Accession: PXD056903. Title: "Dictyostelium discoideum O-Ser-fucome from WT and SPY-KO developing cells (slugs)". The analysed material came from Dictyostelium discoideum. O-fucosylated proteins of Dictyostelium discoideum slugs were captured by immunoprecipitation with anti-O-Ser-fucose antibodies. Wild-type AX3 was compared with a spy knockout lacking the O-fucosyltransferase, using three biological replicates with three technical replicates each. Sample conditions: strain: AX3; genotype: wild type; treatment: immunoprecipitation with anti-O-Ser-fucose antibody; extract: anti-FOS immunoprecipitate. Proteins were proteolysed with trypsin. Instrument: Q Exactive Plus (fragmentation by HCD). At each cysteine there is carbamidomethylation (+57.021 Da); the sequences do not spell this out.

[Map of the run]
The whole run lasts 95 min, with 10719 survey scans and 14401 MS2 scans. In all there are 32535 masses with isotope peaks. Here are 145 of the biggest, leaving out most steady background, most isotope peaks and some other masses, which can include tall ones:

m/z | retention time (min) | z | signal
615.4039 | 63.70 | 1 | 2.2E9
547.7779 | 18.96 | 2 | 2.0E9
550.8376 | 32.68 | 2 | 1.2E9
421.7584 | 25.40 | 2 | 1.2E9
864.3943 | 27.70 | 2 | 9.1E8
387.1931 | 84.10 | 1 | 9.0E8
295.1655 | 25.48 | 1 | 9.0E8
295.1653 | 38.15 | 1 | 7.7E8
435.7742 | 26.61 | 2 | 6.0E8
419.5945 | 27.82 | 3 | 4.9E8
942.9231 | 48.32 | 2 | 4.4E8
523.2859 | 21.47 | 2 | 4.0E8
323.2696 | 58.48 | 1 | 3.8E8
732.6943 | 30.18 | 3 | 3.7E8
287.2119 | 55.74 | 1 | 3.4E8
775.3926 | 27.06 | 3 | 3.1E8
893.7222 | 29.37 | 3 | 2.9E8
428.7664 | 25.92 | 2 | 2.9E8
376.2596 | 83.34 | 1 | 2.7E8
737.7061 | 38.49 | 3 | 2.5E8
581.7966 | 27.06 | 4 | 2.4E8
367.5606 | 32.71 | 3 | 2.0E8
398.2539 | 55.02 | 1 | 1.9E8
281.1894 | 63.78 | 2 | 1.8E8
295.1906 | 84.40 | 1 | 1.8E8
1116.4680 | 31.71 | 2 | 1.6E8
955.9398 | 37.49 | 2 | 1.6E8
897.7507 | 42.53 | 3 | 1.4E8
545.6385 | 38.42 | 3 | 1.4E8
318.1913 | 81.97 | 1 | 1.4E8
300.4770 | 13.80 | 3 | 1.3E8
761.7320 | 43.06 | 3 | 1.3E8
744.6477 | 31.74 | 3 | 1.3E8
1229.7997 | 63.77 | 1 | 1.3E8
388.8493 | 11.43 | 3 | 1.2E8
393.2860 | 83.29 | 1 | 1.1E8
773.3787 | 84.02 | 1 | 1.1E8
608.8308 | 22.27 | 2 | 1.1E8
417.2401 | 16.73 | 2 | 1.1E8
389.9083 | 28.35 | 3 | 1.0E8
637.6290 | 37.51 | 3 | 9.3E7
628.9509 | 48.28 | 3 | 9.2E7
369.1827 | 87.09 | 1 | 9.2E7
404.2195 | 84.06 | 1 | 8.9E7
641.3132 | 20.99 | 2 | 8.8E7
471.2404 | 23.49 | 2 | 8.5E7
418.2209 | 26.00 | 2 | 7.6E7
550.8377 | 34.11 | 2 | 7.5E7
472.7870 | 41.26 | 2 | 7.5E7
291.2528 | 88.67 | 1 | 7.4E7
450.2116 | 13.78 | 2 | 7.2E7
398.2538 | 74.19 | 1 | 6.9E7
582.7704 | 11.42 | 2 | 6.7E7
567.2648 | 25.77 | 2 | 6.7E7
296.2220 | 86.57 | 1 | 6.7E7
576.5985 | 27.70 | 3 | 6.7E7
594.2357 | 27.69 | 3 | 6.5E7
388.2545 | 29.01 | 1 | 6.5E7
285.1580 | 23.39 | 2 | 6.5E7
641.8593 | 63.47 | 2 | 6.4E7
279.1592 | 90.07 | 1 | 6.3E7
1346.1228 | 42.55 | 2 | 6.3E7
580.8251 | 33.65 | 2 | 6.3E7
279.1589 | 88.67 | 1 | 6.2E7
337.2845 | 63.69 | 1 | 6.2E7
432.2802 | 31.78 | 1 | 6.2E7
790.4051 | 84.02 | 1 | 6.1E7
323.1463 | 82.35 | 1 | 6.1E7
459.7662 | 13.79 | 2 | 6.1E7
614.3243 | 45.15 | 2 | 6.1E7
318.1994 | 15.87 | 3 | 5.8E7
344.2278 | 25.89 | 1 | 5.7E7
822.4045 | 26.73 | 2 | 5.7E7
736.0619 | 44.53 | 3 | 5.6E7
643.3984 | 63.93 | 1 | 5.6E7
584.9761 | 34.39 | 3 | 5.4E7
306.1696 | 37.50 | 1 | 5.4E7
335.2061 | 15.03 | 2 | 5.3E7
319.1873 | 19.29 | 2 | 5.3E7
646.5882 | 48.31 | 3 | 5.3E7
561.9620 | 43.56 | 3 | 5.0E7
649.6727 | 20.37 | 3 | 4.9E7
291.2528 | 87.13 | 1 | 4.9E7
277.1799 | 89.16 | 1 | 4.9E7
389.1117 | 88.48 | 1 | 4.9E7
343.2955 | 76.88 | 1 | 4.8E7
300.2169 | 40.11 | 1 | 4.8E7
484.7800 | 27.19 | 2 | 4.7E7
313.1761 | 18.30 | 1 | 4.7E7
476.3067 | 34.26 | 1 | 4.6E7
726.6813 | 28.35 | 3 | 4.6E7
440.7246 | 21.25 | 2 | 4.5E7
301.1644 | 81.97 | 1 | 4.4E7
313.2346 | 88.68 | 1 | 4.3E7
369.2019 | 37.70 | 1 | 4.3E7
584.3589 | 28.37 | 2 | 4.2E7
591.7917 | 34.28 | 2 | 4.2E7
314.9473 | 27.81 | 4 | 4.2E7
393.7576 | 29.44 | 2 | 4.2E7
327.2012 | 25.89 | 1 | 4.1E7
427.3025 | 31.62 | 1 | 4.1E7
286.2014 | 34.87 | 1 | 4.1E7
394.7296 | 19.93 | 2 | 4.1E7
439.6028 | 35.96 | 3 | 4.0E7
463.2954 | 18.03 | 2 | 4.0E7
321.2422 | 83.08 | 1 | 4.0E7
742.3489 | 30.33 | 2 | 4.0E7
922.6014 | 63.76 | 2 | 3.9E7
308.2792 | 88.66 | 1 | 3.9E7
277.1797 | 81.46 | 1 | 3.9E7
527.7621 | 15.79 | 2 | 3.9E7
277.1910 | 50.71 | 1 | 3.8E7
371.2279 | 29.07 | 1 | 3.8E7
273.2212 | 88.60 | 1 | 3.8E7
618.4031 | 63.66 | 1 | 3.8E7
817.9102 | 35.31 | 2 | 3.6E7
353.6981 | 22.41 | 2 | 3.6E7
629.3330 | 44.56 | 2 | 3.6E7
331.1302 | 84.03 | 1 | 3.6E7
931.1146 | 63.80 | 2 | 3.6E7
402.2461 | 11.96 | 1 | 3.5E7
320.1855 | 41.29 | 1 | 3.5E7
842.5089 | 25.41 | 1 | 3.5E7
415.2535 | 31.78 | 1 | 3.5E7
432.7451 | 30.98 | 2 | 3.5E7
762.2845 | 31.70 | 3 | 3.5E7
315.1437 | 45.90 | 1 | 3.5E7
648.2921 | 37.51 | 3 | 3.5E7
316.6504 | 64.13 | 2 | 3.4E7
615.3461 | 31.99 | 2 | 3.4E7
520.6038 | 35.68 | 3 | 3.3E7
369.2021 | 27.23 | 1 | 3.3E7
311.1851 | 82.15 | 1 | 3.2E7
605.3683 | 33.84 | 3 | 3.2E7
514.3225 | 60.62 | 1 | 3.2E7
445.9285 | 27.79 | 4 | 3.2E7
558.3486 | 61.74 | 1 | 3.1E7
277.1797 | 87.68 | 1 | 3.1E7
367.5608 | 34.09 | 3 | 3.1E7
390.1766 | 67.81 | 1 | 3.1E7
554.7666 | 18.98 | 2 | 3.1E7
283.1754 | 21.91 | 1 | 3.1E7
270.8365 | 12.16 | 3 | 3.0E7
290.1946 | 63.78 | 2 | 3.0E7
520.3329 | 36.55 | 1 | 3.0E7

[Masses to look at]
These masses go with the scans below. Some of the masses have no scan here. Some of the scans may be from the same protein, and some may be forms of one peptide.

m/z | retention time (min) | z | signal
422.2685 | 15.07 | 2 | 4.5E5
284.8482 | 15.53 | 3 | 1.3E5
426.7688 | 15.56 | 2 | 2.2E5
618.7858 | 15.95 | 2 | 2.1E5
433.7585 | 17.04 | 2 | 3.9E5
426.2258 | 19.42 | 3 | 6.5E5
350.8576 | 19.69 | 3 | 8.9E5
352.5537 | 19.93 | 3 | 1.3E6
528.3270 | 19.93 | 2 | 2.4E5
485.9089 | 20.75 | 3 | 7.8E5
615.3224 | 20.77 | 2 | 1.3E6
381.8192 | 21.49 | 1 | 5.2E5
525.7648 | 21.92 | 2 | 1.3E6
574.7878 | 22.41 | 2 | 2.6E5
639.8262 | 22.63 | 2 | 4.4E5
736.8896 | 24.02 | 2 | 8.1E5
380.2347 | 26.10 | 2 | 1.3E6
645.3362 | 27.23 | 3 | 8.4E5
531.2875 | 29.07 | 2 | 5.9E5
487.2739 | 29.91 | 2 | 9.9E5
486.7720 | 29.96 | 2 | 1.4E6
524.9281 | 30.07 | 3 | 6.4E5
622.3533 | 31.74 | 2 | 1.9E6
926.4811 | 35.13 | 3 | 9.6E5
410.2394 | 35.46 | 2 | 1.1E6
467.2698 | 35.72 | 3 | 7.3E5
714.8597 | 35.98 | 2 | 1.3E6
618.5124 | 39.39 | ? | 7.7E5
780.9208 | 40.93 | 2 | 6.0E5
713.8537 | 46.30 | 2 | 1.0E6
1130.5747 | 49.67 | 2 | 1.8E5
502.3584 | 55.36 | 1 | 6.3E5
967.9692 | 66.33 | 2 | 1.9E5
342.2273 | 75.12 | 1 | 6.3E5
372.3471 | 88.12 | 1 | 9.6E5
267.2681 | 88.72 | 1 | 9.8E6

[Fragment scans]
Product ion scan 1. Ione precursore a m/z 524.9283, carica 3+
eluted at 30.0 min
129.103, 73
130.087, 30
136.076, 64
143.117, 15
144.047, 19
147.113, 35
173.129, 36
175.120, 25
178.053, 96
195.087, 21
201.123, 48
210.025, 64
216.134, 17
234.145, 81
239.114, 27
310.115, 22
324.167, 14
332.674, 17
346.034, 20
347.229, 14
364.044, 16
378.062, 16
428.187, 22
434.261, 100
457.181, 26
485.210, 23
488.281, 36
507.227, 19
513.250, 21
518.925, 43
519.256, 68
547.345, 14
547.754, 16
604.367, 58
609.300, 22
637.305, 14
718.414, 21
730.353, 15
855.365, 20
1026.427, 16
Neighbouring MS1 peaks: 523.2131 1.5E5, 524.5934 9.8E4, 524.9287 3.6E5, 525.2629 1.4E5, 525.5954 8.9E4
Ions assigned: 147.113 y1 | 234.145 y2 | 347.229 y3 | 434.261 y4 | 547.345 y5 | 604.367 y6 | 718.414 y7 | 730.353 y14++ | 201.123 b2 | 609.300 b6 | 855.365 b8 | 428.187 b8++ | 485.210 b9++ | 1026.427 b10 | 129.103 y1-H2O | 130.087 y1-NH3 | 216.134 y2-H2O | 173.129 a2 | 518.925 precursor-H2O+++ | 519.256 precursor-NH3+++ | 195.087 internal-HG | 310.115 internal-HGD | 324.167 internal-SVH
Peptide: LSVHGDMDNGLSISK - 99%
Source protein: Lamin-like protein (lmnB, Q54HI5)

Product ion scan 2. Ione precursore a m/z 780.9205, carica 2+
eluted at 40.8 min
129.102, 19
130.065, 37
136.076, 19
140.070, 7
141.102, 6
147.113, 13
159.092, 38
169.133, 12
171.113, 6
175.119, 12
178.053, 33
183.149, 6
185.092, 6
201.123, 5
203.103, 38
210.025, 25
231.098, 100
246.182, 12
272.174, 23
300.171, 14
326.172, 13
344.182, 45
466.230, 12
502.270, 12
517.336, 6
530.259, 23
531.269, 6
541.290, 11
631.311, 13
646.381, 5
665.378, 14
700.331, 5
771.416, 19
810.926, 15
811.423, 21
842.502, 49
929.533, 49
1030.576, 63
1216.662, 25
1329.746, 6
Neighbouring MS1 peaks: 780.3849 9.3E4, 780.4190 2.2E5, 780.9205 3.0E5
Ions assigned: 147.113 y1 | 246.182 y2 | 517.336 y5 | 646.381 y6 | 842.502 y8 | 929.533 y9 | 1030.576 y10 | 1216.662 y11 | 1329.746 y12 | 665.378 y12++ | 231.098 b2 | 344.182 b3 | 530.259 b4 | 631.311 b5 | 129.102 y1-H2O | 326.172 b3-H2O | 700.331 b6-H2O | 203.103 a2 | 502.270 a4 | 771.416 precursor-H2O++ | 185.092 internal-SP | 300.171 internal-LW | 159.092 imm W
Peptide: TELWTSPVEGTIVK selected as M+1 - 99%
Source protein: Lamin-like protein (lmnB, Q54HI5)

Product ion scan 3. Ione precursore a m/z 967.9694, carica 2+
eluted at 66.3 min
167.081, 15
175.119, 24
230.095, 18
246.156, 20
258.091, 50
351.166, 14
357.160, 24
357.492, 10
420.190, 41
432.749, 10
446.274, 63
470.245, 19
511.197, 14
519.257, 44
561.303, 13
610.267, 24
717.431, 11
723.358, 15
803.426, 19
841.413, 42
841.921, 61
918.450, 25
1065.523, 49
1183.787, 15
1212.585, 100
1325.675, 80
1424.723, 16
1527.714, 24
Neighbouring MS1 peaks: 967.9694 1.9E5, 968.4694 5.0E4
Ions assigned: 175.119 y1 | 246.156 y2 | 446.274 y4 | 561.303 y5 | 803.426 y7 | 918.450 y8 | 1065.523 y9 | 1212.585 y10 | 1325.675 y11 | 841.413 y14++ | 351.166 b4 | 511.197 b5 | 610.267 b6 | 723.358 b7 | 230.095 internal-PC-CO | 258.091 internal-PC | 357.160 internal-PCV | 470.245 internal-PCVL | 841.921 y14++ isotope
Peptide: (pyro)-QAAPCVLFFDELDSIAR - 99%
Source protein: Cell division cycle protein 48 (cdcD, P90532)

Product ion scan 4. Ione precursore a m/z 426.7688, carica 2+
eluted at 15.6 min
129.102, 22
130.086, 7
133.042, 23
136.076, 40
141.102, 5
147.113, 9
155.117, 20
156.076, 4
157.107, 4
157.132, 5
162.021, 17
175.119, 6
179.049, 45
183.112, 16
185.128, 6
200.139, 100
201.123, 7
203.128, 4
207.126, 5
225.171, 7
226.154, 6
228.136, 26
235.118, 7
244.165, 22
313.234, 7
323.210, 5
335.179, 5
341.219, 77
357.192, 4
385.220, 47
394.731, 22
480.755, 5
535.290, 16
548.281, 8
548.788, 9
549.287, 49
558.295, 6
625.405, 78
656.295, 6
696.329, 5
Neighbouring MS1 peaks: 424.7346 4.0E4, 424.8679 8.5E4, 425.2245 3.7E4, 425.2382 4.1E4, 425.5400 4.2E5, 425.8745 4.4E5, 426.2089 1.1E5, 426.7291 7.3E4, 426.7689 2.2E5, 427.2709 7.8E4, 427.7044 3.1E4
Ions assigned: 147.113 y1 | 244.165 y2 | 341.219 y3 | 625.405 y6 | 228.136 b2 | 129.102 y1-H2O | 130.086 y1-NH3 | 226.154 y2-H2O | 323.210 y3-H2O | 200.139 a2
Peptide: NIGVKPPK - 90%
Source protein: Cell division cycle protein 48 (cdcD, P90532)

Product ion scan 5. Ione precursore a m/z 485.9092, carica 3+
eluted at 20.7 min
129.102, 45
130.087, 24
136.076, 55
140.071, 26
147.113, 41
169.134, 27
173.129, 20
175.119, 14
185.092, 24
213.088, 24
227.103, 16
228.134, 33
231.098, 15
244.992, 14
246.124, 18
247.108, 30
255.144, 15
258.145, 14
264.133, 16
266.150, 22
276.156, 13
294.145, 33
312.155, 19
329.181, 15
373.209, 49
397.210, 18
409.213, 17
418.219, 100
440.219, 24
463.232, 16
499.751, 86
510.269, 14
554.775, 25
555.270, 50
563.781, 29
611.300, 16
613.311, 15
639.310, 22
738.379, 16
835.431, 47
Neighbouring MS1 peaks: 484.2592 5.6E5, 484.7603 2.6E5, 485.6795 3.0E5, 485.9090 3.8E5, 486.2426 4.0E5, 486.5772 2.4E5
Ions assigned: 147.113 y1 | 276.156 y2 | 373.209 y3 | 510.269 y4 | 639.310 y5 | 738.379 y6 | 835.431 y7 | 418.219 y7++ | 499.751 y8++ | 563.781 y9++ | 613.311 y10++ | 231.098 b2 | 129.102 y1-H2O | 130.087 y1-NH3 | 258.145 y2-H2O | 409.213 y7-H2O++ | 554.775 y9-H2O++ | 555.270 y9-NH3++ | 213.088 b2-H2O | 312.155 b3-H2O | 227.103 internal-PE | 228.134 internal-VQ | 329.181 internal-TVQ | 463.232 internal-PVEH | 136.076 imm Y
Peptide: ETVQYPVEHPEK - 99%
Source protein: Cell division cycle protein 48 (cdcD, P90532)

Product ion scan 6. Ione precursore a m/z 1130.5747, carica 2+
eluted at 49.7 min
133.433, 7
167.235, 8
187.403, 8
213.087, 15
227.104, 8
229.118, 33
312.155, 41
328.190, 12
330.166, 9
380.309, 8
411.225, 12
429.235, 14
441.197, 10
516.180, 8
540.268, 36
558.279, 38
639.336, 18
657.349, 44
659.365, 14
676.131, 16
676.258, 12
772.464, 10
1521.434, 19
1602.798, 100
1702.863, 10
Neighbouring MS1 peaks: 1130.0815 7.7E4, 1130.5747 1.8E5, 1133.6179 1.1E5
Ions assigned: 659.365 y7 | 772.464 y8 | 1602.798 y15 | 330.166 b3 | 429.235 b4 | 558.279 b5 | 657.349 b6 | 213.087 b2-H2O | 312.155 b3-H2O | 411.225 b4-H2O | 540.268 b5-H2O | 639.336 b6-H2O | 229.118 internal-VE | 328.190 internal-VVE
Peptide: ETVVEVPTTTWEDIGGLEGVK selected as M+1 - 90%
Source protein: Cell division cycle protein 48 (cdcD, P90532)

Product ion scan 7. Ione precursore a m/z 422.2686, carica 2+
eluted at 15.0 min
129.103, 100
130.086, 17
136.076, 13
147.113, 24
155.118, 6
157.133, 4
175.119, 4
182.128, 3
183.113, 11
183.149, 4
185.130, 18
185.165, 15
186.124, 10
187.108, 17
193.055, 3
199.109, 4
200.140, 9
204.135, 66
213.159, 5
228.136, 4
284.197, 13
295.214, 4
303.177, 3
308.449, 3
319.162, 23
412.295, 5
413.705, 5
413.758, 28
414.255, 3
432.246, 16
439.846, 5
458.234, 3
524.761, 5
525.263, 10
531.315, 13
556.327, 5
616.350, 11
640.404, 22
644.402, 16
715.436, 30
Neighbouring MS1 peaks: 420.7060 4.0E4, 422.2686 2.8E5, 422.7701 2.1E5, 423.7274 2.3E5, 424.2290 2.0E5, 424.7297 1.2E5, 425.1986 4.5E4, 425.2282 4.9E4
Ions assigned: 147.113 y1 | 204.135 y2 | 319.162 y3 | 432.246 y4 | 531.315 y5 | 644.402 y6 | 715.436 y7 | 200.140 b2 | 412.295 b4 | 640.404 b6 | 129.103 y1-H2O | 130.086 y1-NH3 | 186.124 y2-H2O | 187.108 y2-NH3 | 182.128 b2-H2O | 183.113 b2-NH3 | 295.214 b3-H2O | 413.758 precursor-NH3++ | 157.133 internal-AI-CO | 185.130 internal-AI | 185.165 internal-IV-CO | 213.159 internal-IV | 284.197 internal-AIV
Peptide: KAIVIDGK - 99%
Source protein: Large ribosomal subunit protein uL13 (rpl13a, Q553M7)

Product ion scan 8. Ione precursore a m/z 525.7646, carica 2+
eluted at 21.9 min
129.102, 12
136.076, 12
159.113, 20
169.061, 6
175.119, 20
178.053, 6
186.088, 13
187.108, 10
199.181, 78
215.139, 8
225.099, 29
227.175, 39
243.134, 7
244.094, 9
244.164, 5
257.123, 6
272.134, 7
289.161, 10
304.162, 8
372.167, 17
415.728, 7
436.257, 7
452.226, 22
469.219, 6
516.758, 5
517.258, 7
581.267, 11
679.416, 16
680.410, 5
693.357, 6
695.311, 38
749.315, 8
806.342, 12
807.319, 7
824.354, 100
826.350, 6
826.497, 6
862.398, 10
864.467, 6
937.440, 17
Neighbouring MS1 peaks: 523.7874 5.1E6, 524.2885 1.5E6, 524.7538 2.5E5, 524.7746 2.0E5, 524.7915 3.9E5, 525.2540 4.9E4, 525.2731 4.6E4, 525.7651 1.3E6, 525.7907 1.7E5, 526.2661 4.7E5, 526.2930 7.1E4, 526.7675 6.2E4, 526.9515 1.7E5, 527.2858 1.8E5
Ions assigned: 175.119 y1 | 289.161 y2 | 452.226 y3 | 581.267 y4 | 695.311 y5 | 824.354 y6 | 937.440 y7 | 469.219 y7++ | 227.175 b2 | 272.134 y2-NH3 | 806.342 y6-H2O | 807.319 y6-NH3 | 199.181 a2 | 516.758 precursor-H2O++ | 517.258 precursor-NH3++ | 215.139 internal-LE-CO | 243.134 internal-LE | 244.094 internal-EN | 136.076 imm Y
Peptide: LLENEYNR - 99%
Source protein: Lamin-like protein (lmnB, Q54HI5)

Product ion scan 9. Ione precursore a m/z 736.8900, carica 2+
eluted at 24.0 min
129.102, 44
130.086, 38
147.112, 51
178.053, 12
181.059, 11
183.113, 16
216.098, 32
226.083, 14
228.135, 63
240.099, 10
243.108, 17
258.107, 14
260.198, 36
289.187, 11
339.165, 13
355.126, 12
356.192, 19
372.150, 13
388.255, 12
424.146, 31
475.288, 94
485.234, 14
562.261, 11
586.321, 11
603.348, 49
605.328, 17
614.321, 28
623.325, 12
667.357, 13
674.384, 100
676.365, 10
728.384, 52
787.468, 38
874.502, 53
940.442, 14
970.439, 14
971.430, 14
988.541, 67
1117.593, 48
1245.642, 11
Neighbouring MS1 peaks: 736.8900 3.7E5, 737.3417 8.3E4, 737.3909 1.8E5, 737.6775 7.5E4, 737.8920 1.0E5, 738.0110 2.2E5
Ions assigned: 147.112 y1 | 260.198 y2 | 388.255 y3 | 475.288 y4 | 603.348 y5 | 674.384 y6 | 787.468 y7 | 874.502 y8 | 988.541 y9 | 1117.593 y10 | 1245.642 y11 | 623.325 y11++ | 228.135 b2 | 356.192 b3 | 485.234 b4 | 129.102 y1-H2O | 130.086 y1-NH3 | 586.321 y5-NH3 | 614.321 y11-H2O++ | 339.165 b3-NH3 | 728.384 precursor-NH3++ | 216.098 internal-QS | 240.099 internal-QE-H2O | 243.108 internal-NQ | 258.107 internal-QE | 372.150 internal-NQE
Peptide: LNQENSLAQSQLK - 99%
Source protein: Lamin-like protein (lmnB, Q54HI5)

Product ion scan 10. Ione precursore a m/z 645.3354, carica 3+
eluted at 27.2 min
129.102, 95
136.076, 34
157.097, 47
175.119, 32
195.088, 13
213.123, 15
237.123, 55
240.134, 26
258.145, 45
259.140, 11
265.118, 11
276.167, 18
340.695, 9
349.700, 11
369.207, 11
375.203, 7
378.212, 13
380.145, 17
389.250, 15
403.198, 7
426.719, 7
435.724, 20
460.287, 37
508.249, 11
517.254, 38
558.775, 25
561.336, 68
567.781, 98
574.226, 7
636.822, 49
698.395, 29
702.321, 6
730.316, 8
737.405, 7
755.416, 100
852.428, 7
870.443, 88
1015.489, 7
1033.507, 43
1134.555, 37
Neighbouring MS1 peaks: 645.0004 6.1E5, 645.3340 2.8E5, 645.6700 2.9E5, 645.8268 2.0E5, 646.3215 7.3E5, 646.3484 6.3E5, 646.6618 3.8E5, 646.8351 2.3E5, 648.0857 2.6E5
Ions assigned: none
Peptide: unidentified

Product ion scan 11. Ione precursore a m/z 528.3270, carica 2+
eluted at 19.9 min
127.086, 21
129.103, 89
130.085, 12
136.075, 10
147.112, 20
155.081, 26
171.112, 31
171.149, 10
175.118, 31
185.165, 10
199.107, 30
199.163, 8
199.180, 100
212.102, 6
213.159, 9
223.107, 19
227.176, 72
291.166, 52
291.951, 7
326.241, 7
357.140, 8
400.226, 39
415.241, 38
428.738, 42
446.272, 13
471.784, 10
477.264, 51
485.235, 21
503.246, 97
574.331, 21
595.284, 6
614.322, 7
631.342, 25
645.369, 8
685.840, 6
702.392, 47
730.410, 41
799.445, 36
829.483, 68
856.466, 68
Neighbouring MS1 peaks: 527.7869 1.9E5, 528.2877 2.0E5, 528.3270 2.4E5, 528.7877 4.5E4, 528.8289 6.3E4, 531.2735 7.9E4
Ions assigned: 147.112 y1 | 291.166 y3 | 503.246 y5 | 631.342 y6 | 730.410 y7 | 829.483 y8 | 415.241 y8++ | 471.784 y9++ | 227.176 b2 | 326.241 b3 | 129.103 y1-H2O | 130.085 y1-NH3 | 485.235 y5-H2O | 614.322 y6-NH3 | 446.272 b9-H2O++ | 199.180 a2 | 185.165 internal-IV-CO | 213.159 internal-IV | 357.140 internal-PDGS
Peptide: LIVVKPDGSK - 99%
Source protein: Lamin-like protein (lmnB, Q54HI5)
Apparently also in the isolation window: TPGPGAQSALR, charge 2, m/z 527.79; its peaks: 175.118 y1 | 199.107 b2 | 574.331 y5 | 645.369 y6 | 702.392 y7 | 799.445 y8 | 856.466 y9

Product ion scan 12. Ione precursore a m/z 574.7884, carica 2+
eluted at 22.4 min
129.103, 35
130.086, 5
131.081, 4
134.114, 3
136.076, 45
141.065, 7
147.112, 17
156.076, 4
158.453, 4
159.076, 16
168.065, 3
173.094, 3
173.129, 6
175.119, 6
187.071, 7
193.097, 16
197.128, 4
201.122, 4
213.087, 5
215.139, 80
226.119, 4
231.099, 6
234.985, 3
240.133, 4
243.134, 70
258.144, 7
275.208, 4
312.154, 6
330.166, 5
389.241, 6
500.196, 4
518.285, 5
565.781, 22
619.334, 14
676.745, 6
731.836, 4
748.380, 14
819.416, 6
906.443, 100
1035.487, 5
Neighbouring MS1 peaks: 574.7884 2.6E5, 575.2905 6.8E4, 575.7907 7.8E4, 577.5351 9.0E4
Ions assigned: 147.112 y1 | 389.241 y3 | 518.285 y4 | 619.334 y5 | 748.380 y6 | 819.416 y7 | 906.443 y8 | 1035.487 y9 | 243.134 b2 | 330.166 b3 | 129.103 y1-H2O | 130.086 y1-NH3 | 258.144 y2-H2O | 312.154 b3-H2O | 215.139 a2 | 565.781 precursor-H2O++ | 131.081 internal-SA-CO | 141.065 internal-SA-H2O | 159.076 internal-SA | 213.087 internal-ET-H2O | 231.099 internal-ET
Peptide: LESAETELEK - 99%
Source protein: Lamin-like protein (lmnB, Q54HI5)

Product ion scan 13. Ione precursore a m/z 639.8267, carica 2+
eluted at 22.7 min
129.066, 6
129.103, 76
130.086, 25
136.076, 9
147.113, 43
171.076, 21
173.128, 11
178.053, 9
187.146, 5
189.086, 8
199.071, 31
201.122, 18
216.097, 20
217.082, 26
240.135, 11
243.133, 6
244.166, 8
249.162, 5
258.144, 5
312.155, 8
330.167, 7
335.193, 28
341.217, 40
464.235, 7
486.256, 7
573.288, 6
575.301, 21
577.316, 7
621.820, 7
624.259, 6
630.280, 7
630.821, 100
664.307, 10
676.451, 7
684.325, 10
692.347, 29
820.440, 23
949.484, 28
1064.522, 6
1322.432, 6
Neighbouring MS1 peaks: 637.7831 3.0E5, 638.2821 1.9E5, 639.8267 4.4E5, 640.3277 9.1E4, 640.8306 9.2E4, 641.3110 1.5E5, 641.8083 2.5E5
Ions assigned: 147.113 y1 | 335.193 y3 | 464.235 y4 | 577.316 y5 | 692.347 y6 | 820.440 y7 | 949.484 y8 | 575.301 y10++ | 217.082 b2 | 330.167 b3 | 129.103 y1-H2O | 130.086 y1-NH3 | 199.071 b2-H2O | 312.155 b3-H2O | 684.325 b6-H2O | 189.086 a2 | 630.821 precursor-H2O++ | 173.128 internal-SI-CO | 201.122 internal-SI | 240.135 internal-EK-H2O | 243.133 internal-IE | 258.144 internal-EK | 486.256 internal-IEKD
Peptide: ESIEKDIESTK - 99%
Source protein: Cell division cycle protein 48 (cdcD, P90532)

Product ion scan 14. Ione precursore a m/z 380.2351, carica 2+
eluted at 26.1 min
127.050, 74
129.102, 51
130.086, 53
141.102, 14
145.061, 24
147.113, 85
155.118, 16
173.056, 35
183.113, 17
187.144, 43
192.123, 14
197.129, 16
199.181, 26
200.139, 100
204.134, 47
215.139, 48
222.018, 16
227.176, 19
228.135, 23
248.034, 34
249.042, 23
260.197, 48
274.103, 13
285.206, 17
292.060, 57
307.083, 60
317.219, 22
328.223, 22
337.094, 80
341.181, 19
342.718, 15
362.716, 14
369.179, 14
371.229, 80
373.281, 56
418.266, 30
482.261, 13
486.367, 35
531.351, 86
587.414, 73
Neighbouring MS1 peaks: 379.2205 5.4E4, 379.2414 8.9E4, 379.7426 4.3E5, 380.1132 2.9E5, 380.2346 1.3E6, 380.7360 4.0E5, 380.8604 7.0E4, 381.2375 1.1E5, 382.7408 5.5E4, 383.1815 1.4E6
Ions assigned: 147.113 y1 | 260.197 y2 | 373.281 y3 | 486.367 y4 | 587.414 y5 | 173.056 b2 | 274.103 b3 | 129.102 y1-H2O | 130.086 y1-NH3 | 285.206 y5-H2O++ | 342.718 y6-H2O++ | 369.179 b4-H2O | 482.261 b5-H2O | 145.061 a2 | 371.229 precursor-H2O++ | 328.223 internal-TLL
Peptide: GDTLLIK - 99%
Source protein: Cell division cycle protein 48 (cdcD, P90532)

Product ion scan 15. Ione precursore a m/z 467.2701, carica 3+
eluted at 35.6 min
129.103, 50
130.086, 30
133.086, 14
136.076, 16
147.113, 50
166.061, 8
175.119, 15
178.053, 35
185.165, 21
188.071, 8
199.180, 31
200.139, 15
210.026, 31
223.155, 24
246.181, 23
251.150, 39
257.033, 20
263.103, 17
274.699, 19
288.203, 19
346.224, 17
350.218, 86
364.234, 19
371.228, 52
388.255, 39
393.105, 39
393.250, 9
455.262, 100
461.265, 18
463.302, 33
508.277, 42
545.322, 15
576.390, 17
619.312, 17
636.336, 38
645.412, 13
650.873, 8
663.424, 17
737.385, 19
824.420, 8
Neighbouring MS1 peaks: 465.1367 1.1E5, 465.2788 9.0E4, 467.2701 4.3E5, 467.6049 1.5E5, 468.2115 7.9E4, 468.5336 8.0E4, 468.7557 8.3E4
Ions assigned: 147.113 y1 | 246.181 y2 | 393.250 y3 | 508.277 y4 | 636.336 y5 | 737.385 y6 | 824.420 y7 | 650.873 y11++ | 350.218 b3 | 463.302 b4 | 576.390 b5 | 663.424 b6 | 129.103 y1-H2O | 130.086 y1-NH3 | 619.312 y5-NH3 | 645.412 b6-H2O | 185.165 a2 | 461.265 precursor-H2O+++ | 223.155 internal-IH-CO | 251.150 internal-IH | 263.103 internal-DF | 364.234 internal-IHI
Peptide: VIHILSTQDFVK - 99%
Source protein: Small ribosomal subunit protein uS10 (rps20, Q54Y41)

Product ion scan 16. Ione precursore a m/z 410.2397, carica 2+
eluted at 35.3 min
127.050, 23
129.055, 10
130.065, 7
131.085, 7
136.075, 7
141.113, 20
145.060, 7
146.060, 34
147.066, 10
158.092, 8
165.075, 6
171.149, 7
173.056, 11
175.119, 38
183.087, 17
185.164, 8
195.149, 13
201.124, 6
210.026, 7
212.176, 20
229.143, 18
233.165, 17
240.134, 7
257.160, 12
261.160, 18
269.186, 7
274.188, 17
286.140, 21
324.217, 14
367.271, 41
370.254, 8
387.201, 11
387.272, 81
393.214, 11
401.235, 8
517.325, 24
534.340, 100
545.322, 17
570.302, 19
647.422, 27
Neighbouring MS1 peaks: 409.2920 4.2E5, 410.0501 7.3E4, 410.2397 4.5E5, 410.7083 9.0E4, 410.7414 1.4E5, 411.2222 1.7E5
Ions assigned: 175.119 y1 | 274.188 y2 | 387.272 y3 | 534.340 y4 | 647.422 y5 | 324.217 y5++ | 173.056 b2 | 286.140 b3 | 158.092 y1-NH3 | 257.160 y2-NH3 | 145.060 a2 | 401.235 precursor-H2O++ | 233.165 internal-LF-CO | 261.160 internal-LF
Peptide: GDLFLVR - 99%
Source protein: Cell division cycle protein 48 (cdcD, P90532)

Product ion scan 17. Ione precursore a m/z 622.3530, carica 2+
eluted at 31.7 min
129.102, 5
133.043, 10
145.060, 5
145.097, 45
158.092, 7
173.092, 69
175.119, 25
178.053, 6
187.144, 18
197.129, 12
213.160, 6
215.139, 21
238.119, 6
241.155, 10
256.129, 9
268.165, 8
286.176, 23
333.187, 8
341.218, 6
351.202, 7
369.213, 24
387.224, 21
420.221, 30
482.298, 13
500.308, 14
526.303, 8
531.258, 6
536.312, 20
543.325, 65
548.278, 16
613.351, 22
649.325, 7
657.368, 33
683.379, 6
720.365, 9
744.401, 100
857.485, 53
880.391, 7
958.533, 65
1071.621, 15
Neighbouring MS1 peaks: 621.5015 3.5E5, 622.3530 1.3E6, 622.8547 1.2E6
Ions assigned: 175.119 y1 | 543.325 y5 | 657.368 y6 | 744.401 y7 | 857.485 y8 | 958.533 y9 | 1071.621 y10 | 536.312 y10++ | 173.092 b2 | 286.176 b3 | 387.224 b4 | 500.308 b5 | 158.092 y1-NH3 | 526.303 y5-NH3 | 268.165 b3-H2O | 369.213 b4-H2O | 482.298 b5-H2O | 683.379 b7-H2O | 145.097 a2 | 613.351 precursor-H2O++ | 187.144 internal-LT-CO | 197.129 internal-LT-H2O | 215.139 internal-LT | 238.119 internal-PSA-H2O | 256.129 internal-PSA
Peptide: TALTLSNPSALR - 99%
Source protein: Cell division cycle protein 48 (cdcD, P90532)

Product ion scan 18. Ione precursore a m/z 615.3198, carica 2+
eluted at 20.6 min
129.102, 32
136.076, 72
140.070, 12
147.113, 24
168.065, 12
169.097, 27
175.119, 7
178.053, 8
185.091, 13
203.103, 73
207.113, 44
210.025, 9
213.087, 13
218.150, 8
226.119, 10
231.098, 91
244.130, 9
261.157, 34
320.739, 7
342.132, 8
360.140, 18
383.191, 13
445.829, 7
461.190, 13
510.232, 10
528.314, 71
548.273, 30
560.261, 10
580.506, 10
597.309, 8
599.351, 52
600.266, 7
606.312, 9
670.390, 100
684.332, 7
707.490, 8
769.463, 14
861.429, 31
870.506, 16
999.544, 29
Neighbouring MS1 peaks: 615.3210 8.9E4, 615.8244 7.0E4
Ions assigned: 147.113 y1 | 261.157 y2 | 528.314 y5 | 599.351 y6 | 670.390 y7 | 769.463 y8 | 870.506 y9 | 999.544 y10 | 231.098 b2 | 360.140 b3 | 461.190 b4 | 560.261 b5 | 129.102 y1-H2O | 244.130 y2-NH3 | 213.087 b2-H2O | 342.132 b3-H2O | 684.332 b7-H2O | 203.103 a2 | 606.312 precursor-H2O++ | 169.097 internal-AP
Peptide: TEETVAAPAVNK - 99%
Source protein: Small ribosomal subunit protein uS10 (rps20, Q54Y41)

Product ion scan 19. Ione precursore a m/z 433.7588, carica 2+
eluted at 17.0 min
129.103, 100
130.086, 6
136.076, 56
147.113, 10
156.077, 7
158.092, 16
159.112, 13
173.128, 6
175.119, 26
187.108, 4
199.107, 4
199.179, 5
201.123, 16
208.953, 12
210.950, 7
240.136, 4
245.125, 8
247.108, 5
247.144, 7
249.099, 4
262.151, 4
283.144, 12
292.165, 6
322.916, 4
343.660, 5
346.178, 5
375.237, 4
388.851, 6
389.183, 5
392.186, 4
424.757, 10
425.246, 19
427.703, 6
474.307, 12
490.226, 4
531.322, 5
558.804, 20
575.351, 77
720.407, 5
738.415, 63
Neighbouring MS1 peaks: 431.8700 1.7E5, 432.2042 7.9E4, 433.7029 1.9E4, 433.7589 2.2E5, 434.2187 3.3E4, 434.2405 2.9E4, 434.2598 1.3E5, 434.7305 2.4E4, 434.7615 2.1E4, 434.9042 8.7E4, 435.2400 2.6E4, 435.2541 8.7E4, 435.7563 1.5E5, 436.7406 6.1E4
Ions assigned: 175.119 y1 | 262.151 y2 | 375.237 y3 | 474.307 y4 | 575.351 y5 | 738.415 y6 | 292.165 b2 | 158.092 y1-NH3 | 245.125 y2-NH3 | 720.407 y6-H2O | 424.757 precursor-H2O++ | 425.246 precursor-NH3++ | 173.128 internal-TV-CO | 201.123 internal-TV | 136.076 imm Y
Peptide: KYTVLSR - 99%
Source protein: Large ribosomal subunit protein uL13 (rpl13a, Q553M7)

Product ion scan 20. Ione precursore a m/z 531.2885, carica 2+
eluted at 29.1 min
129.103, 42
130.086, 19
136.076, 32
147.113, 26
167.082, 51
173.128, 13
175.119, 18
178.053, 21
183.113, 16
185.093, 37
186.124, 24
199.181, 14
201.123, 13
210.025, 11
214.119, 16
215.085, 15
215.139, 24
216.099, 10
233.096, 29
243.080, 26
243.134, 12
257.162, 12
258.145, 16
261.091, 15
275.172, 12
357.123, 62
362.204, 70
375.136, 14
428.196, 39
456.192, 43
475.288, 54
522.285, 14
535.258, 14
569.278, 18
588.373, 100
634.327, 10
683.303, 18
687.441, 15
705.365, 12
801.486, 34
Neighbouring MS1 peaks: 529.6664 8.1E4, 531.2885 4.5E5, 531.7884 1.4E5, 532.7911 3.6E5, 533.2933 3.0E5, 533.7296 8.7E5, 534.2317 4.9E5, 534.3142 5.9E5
Ions assigned: 147.113 y1 | 275.172 y2 | 362.204 y3 | 475.288 y4 | 588.373 y5 | 687.441 y6 | 801.486 y7 | 261.091 b2 | 375.136 b3 | 129.103 y1-H2O | 130.086 y1-NH3 | 257.162 y2-H2O | 258.145 y2-NH3 | 243.080 b2-H2O | 357.123 b3-H2O | 456.192 b4-H2O | 569.278 b5-H2O | 233.096 a2 | 522.285 precursor-H2O++ | 173.128 internal-LS-CO | 183.113 internal-LS-H2O | 186.124 internal-NV-CO | 201.123 internal-LS | 214.119 internal-NV | 216.099 internal-SQ
Peptide: EMNVLLSQK - 99%
Source protein: Lamin-like protein (lmnB, Q54HI5)

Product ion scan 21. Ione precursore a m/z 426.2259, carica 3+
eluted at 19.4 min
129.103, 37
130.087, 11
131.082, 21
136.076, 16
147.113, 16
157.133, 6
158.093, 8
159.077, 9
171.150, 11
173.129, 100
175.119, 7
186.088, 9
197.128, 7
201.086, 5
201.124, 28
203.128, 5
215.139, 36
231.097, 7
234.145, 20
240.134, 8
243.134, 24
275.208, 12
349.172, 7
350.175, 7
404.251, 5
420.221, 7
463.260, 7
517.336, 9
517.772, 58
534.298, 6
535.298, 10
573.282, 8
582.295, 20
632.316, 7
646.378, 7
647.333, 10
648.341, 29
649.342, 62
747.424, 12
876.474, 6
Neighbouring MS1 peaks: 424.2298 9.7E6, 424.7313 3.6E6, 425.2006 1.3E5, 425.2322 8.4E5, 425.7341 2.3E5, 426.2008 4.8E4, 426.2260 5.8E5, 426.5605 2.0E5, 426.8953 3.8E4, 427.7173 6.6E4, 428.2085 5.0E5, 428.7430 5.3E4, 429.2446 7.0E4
Compared with scan 12, the neutral mass is about 128.09 Da heavier. Shared peaks include that scan's b2 and y1. Shifted by that mass: scan 12's y3 to 517.336 (y4 here), y4 to 646.378 (y5 here), y5 to 747.424 (y6 here), y6 to 876.474 (y7 here).
Ions assigned: 147.113 y1 | 275.208 y2 | 404.251 y3 | 517.336 y4 | 646.378 y5 | 747.424 y6 | 876.474 y7 | 517.772 y9++ | 582.295 y10++ | 243.134 b2 | 129.103 y1-H2O | 130.087 y1-NH3 | 215.139 a2 | 420.221 precursor-H2O+++
Peptide: LESAETELEKK - 99%
Source protein: Lamin-like protein (lmnB, Q54HI5)

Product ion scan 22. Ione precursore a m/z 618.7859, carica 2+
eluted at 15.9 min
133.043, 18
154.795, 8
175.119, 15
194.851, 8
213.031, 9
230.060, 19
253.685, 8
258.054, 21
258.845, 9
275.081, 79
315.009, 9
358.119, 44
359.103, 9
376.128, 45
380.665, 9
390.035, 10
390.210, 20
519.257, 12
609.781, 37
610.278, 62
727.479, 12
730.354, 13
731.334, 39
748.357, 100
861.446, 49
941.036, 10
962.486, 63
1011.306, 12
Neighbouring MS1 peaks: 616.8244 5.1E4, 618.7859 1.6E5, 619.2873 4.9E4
Ions assigned: 175.119 y1 | 390.210 y3 | 519.257 y4 | 748.357 y6 | 861.446 y7 | 962.486 y8 | 275.081 b2 | 376.128 b3 | 730.354 y6-H2O | 731.334 y6-NH3 | 258.054 b2-NH3 | 358.119 b3-H2O | 359.103 b3-NH3 | 133.043 a1 | 609.781 precursor-H2O++ | 610.278 precursor-NH3++
Peptide: CNTLQTETNR - 99%
Source protein: Lamin-like protein (lmnB, Q54HI5)

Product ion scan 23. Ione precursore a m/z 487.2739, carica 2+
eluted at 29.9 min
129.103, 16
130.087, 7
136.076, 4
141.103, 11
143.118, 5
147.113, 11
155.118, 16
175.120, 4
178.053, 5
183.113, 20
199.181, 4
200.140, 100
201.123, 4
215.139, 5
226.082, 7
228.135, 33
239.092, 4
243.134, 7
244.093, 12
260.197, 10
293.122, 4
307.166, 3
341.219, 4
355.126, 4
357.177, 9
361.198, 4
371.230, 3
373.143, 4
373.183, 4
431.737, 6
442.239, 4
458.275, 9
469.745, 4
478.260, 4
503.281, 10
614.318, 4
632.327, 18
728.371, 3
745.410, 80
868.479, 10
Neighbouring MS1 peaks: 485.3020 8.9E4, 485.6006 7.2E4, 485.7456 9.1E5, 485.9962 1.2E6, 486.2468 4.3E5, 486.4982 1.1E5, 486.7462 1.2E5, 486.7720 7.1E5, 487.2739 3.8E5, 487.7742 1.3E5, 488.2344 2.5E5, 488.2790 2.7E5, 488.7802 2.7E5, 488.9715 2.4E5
Ions assigned: 147.113 y1 | 260.197 y2 | 503.281 y4 | 632.327 y5 | 745.410 y6 | 228.135 b2 | 341.219 b3 | 129.103 y1-H2O | 130.087 y1-NH3 | 371.230 y3-H2O | 614.318 y5-H2O | 200.140 a2 | 478.260 precursor-NH3++ | 215.139 internal-LE-CO | 226.082 internal-EN-H2O | 243.134 internal-LE | 244.093 internal-EN | 357.177 internal-LEN
Peptide: NILENELK selected as M+1 - 99%
Source protein: Lamin-like protein (lmnB, Q54HI5)

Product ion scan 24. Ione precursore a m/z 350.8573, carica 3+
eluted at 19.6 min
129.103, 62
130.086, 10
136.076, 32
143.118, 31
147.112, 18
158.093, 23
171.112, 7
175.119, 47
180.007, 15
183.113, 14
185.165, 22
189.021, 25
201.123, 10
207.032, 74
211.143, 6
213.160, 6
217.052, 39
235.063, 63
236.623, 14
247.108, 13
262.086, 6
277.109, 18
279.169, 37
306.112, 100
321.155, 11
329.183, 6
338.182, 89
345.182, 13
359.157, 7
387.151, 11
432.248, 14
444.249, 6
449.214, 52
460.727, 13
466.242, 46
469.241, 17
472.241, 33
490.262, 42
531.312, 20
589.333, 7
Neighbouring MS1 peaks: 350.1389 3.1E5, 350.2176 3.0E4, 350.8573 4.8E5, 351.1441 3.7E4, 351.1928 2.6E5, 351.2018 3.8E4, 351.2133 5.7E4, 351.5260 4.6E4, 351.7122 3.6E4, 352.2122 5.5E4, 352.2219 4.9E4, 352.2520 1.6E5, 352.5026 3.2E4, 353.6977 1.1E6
Ions assigned: 175.119 y1 | 338.182 y2 | 466.242 y3 | 469.241 y7++ | 472.241 b4 | 236.623 b4++ | 158.093 y1-NH3 | 321.155 y2-NH3 | 449.214 y3-NH3 | 460.727 y7-NH3++ | 444.249 a4 | 345.182 precursor-NH3+++ | 359.157 internal-KDD | 136.076 imm Y
Peptide: LKDDLQYR - 99%
Source protein: Lamin-like protein (lmnB, Q54HI5)

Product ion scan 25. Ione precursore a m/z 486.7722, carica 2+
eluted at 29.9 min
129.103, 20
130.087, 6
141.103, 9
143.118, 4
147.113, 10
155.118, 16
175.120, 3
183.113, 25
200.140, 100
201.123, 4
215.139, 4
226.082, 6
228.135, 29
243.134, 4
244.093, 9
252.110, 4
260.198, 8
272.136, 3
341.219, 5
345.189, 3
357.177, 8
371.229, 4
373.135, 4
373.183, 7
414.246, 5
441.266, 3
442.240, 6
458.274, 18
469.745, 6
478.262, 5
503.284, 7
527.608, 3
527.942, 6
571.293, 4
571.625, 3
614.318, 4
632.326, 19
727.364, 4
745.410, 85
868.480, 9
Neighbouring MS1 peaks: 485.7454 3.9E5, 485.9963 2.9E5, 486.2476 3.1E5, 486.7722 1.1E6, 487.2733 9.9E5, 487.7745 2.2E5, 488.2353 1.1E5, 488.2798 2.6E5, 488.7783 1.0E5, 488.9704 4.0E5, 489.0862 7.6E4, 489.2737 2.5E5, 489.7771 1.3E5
Ions assigned: 147.113 y1 | 260.198 y2 | 503.284 y4 | 632.326 y5 | 745.410 y6 | 228.135 b2 | 341.219 b3 | 129.103 y1-H2O | 130.087 y1-NH3 | 371.229 y3-H2O | 614.318 y5-H2O | 200.140 a2 | 478.262 precursor-NH3++ | 215.139 internal-LE-CO | 226.082 internal-EN-H2O | 243.134 internal-LE | 244.093 internal-EN | 357.177 internal-LEN | 373.135 internal-ENE
Peptide: NILENELK - 90%
Source protein: Lamin-like protein (lmnB, Q54HI5)

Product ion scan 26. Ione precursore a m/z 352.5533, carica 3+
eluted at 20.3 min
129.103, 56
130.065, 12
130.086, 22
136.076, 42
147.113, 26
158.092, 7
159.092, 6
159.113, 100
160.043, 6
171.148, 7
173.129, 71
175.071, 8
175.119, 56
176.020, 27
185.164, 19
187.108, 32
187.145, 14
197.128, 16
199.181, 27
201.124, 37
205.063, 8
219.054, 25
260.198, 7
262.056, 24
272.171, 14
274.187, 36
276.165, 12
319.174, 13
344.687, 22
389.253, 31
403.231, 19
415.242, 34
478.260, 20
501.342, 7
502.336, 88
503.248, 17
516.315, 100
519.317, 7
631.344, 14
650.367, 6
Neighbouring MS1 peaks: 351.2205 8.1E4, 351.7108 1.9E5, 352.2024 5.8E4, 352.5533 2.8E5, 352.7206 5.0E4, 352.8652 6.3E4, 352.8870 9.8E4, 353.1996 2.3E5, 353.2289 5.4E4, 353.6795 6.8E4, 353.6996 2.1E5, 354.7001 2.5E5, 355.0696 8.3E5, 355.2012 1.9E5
The same neutral mass as scan 11, in a different charge state and at about the same time. The peaks in common include scan 11's y1, y5, y6 and y8++.
Ions assigned: 147.113 y1 | 503.248 y5 | 631.344 y6 | 415.242 y8++ | 129.103 y1-H2O | 130.086 y1-NH3 | 199.181 a2
Peptide: LIVVKPDGSK - 90%
Source protein: Lamin-like protein (lmnB, Q54HI5)

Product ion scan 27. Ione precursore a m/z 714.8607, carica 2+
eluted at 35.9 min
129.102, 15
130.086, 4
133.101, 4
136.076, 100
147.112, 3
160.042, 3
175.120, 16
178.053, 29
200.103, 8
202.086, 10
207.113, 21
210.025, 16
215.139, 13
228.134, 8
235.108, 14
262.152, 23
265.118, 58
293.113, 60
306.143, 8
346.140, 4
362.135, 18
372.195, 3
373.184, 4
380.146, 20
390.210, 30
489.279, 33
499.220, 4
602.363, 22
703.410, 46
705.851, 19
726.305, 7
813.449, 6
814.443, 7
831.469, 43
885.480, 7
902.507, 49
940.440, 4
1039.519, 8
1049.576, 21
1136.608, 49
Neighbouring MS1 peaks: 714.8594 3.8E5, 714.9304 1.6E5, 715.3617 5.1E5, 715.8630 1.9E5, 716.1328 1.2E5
Ions assigned: 175.120 y1 | 262.152 y2 | 390.210 y3 | 489.279 y4 | 602.363 y5 | 703.410 y6 | 831.469 y7 | 902.507 y8 | 1049.576 y9 | 1136.608 y10 | 293.113 b2 | 380.146 b3 | 726.305 b6 | 940.440 b8 | 1039.519 b9 | 372.195 y3-H2O | 373.184 y3-NH3 | 814.443 y7-NH3 | 885.480 y8-NH3 | 362.135 b3-H2O | 265.118 a2 | 705.851 precursor-H2O++ | 200.103 internal-AQ | 207.113 internal-SF-CO | 215.139 internal-TL | 228.134 internal-VQ | 235.108 internal-SF | 306.143 internal-SFA | 136.076 imm Y
Peptide: YESFAQTLVQSR - 99%
Source protein: Cell division cycle protein 48 (cdcD, P90532)

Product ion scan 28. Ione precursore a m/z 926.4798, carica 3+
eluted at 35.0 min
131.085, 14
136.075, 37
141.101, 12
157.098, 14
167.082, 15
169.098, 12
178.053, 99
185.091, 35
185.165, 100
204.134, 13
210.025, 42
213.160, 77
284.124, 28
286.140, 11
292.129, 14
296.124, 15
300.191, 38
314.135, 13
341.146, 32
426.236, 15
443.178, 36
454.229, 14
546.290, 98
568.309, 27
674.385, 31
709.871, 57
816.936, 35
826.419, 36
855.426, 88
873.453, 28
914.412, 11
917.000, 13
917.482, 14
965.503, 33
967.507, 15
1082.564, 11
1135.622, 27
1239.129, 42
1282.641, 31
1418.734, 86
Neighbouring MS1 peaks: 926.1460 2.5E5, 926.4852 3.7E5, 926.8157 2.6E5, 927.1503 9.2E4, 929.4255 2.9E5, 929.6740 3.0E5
Ions assigned: 204.134 y2 | 546.290 y6 | 674.385 y7 | 965.503 y9 | 1135.622 y11 | 568.309 y11++ | 1418.734 y14 | 709.871 y14++ | 816.936 y16++ | 917.000 y18++ | 967.507 y19++ | 1082.564 y21++ | 1239.129 y24++ | 826.419 y24+++ | 1282.641 y25++ | 855.426 y25+++ | 213.160 b2 | 300.191 b3 | 185.165 a2 | 141.101 internal-PA-CO | 157.098 internal-SP-CO | 167.082 internal-SP-H2O | 169.098 internal-PA | 185.091 internal-SP | 284.124 internal-PAD | 286.140 internal-DGI | 292.129 internal-YQ | 296.124 internal-PSE-H2O | 314.135 internal-PSE | 341.146 internal-PADG | 443.178 internal-PSEE | 454.229 internal-PADGI | 136.075 imm Y
Peptide: LVSPSEETTTVTLPADGIYQKPSSAGK selected as M+1 - 90%
Source protein: Lamin-like protein (lmnB, Q54HI5)

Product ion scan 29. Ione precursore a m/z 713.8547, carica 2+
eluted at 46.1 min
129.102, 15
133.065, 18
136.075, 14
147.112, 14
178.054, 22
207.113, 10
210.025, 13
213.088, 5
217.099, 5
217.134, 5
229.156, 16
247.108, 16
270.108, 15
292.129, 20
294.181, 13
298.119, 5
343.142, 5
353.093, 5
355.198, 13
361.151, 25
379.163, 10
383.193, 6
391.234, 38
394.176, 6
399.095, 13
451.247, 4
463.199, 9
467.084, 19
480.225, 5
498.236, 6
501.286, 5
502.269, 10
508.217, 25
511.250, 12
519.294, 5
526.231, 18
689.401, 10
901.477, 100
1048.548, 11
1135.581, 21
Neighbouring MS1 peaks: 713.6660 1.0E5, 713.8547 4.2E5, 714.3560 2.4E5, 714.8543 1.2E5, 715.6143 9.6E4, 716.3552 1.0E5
Ions assigned: 147.112 y1 | 294.181 y2 | 391.234 y3 | 519.294 y4 | 689.401 y6 | 901.477 y8 | 451.247 y8++ | 1048.548 y9 | 1135.581 y10 | 292.129 b3 | 379.163 b4 | 526.231 b5 | 129.102 y1-H2O | 501.286 y4-H2O | 502.269 y4-NH3 | 361.151 b4-H2O | 508.217 b5-H2O | 498.236 a5 | 213.088 internal-PD | 270.108 internal-PDG | 383.193 internal-PDGI | 511.250 internal-PDGIQ
Peptide: SGFSFPDGIQPFK - 99%
Source protein: Lamin-like protein (lmnB, Q54HI5)

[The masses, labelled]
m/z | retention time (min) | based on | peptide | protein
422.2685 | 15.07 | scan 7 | KAIVIDGK | rpl13a
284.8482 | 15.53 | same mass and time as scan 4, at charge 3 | NIGVKPPK | cdcD
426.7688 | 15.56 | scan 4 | NIGVKPPK | cdcD
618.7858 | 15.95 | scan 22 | CNTLQTETNR | lmnB
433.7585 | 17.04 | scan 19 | KYTVLSR | rpl13a
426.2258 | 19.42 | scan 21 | LESAETELEKK | lmnB
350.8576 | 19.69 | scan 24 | LKDDLQYR | lmnB
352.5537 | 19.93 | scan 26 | LIVVKPDGSK | lmnB
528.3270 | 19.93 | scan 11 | LIVVKPDGSK | lmnB
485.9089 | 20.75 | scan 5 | ETVQYPVEHPEK | cdcD
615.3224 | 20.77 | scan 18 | TEETVAAPAVNK | rps20
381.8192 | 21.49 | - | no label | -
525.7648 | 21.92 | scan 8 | LLENEYNR | lmnB
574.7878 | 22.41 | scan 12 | LESAETELEK | lmnB
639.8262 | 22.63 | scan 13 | ESIEKDIESTK | cdcD
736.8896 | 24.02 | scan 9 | LNQENSLAQSQLK | lmnB
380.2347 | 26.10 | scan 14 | GDTLLIK | cdcD
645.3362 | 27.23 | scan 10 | no label | -
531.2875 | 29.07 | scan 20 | EMNVLLSQK | lmnB
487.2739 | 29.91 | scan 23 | NILENELK selected as M+1 | lmnB
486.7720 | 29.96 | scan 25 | NILENELK | lmnB
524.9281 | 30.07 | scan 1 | LSVHGDMDNGLSISK | lmnB
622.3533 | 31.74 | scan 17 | TALTLSNPSALR | cdcD
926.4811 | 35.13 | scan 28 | LVSPSEETTTVTLPADGIYQKPSSAGK selected as M+1 | lmnB
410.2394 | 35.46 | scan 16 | GDLFLVR | cdcD
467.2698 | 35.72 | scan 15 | VIHILSTQDFVK | rps20
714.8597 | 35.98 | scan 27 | YESFAQTLVQSR | cdcD
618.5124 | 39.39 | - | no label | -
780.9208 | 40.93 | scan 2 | TELWTSPVEGTIVK selected as M+1 | lmnB
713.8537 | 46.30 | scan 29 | SGFSFPDGIQPFK | lmnB
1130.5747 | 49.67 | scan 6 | ETVVEVPTTTWEDIGGLEGVK selected as M+1 | cdcD
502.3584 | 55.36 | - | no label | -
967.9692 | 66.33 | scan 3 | (pyro)-QAAPCVLFFDELDSIAR | cdcD
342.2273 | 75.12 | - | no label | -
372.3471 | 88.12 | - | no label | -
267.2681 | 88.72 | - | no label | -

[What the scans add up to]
- Scans 1, 2, 8, 9, 11, 12, 20, 21, 22, 23, 24, 25, 26, 28 and 29: 13 peptides of Lamin-like protein (lmnB, Q54HI5). These scans cover residues 150-160, 204-211, 235-247, 267-274, 285-292, 416-424, 470-479, 603-617, 620-642 and 670-710 of its 716 residues.
- Scans 3, 4, 5, 6, 13, 14, 16, 17 and 27: 9 peptides of Cell division cycle protein 48 (cdcD, P90532). These scans cover residues 53-59, 148-154, 230-237, 452-484, 489-500, 566-582, 699-709 and 754-765 of its 793 residues.
- Scans 7 and 19: 2 peptides of Large ribosomal subunit protein uL13 (rpl13a, Q553M7). These scans cover residues 5-12 and 134-140 of its 187 residues.
- Scans 15 and 18: 2 peptides of Small ribosomal subunit protein uS10 (rps20, Q54Y41). These scans cover residues 9-20 and 89-100 of its 124 residues.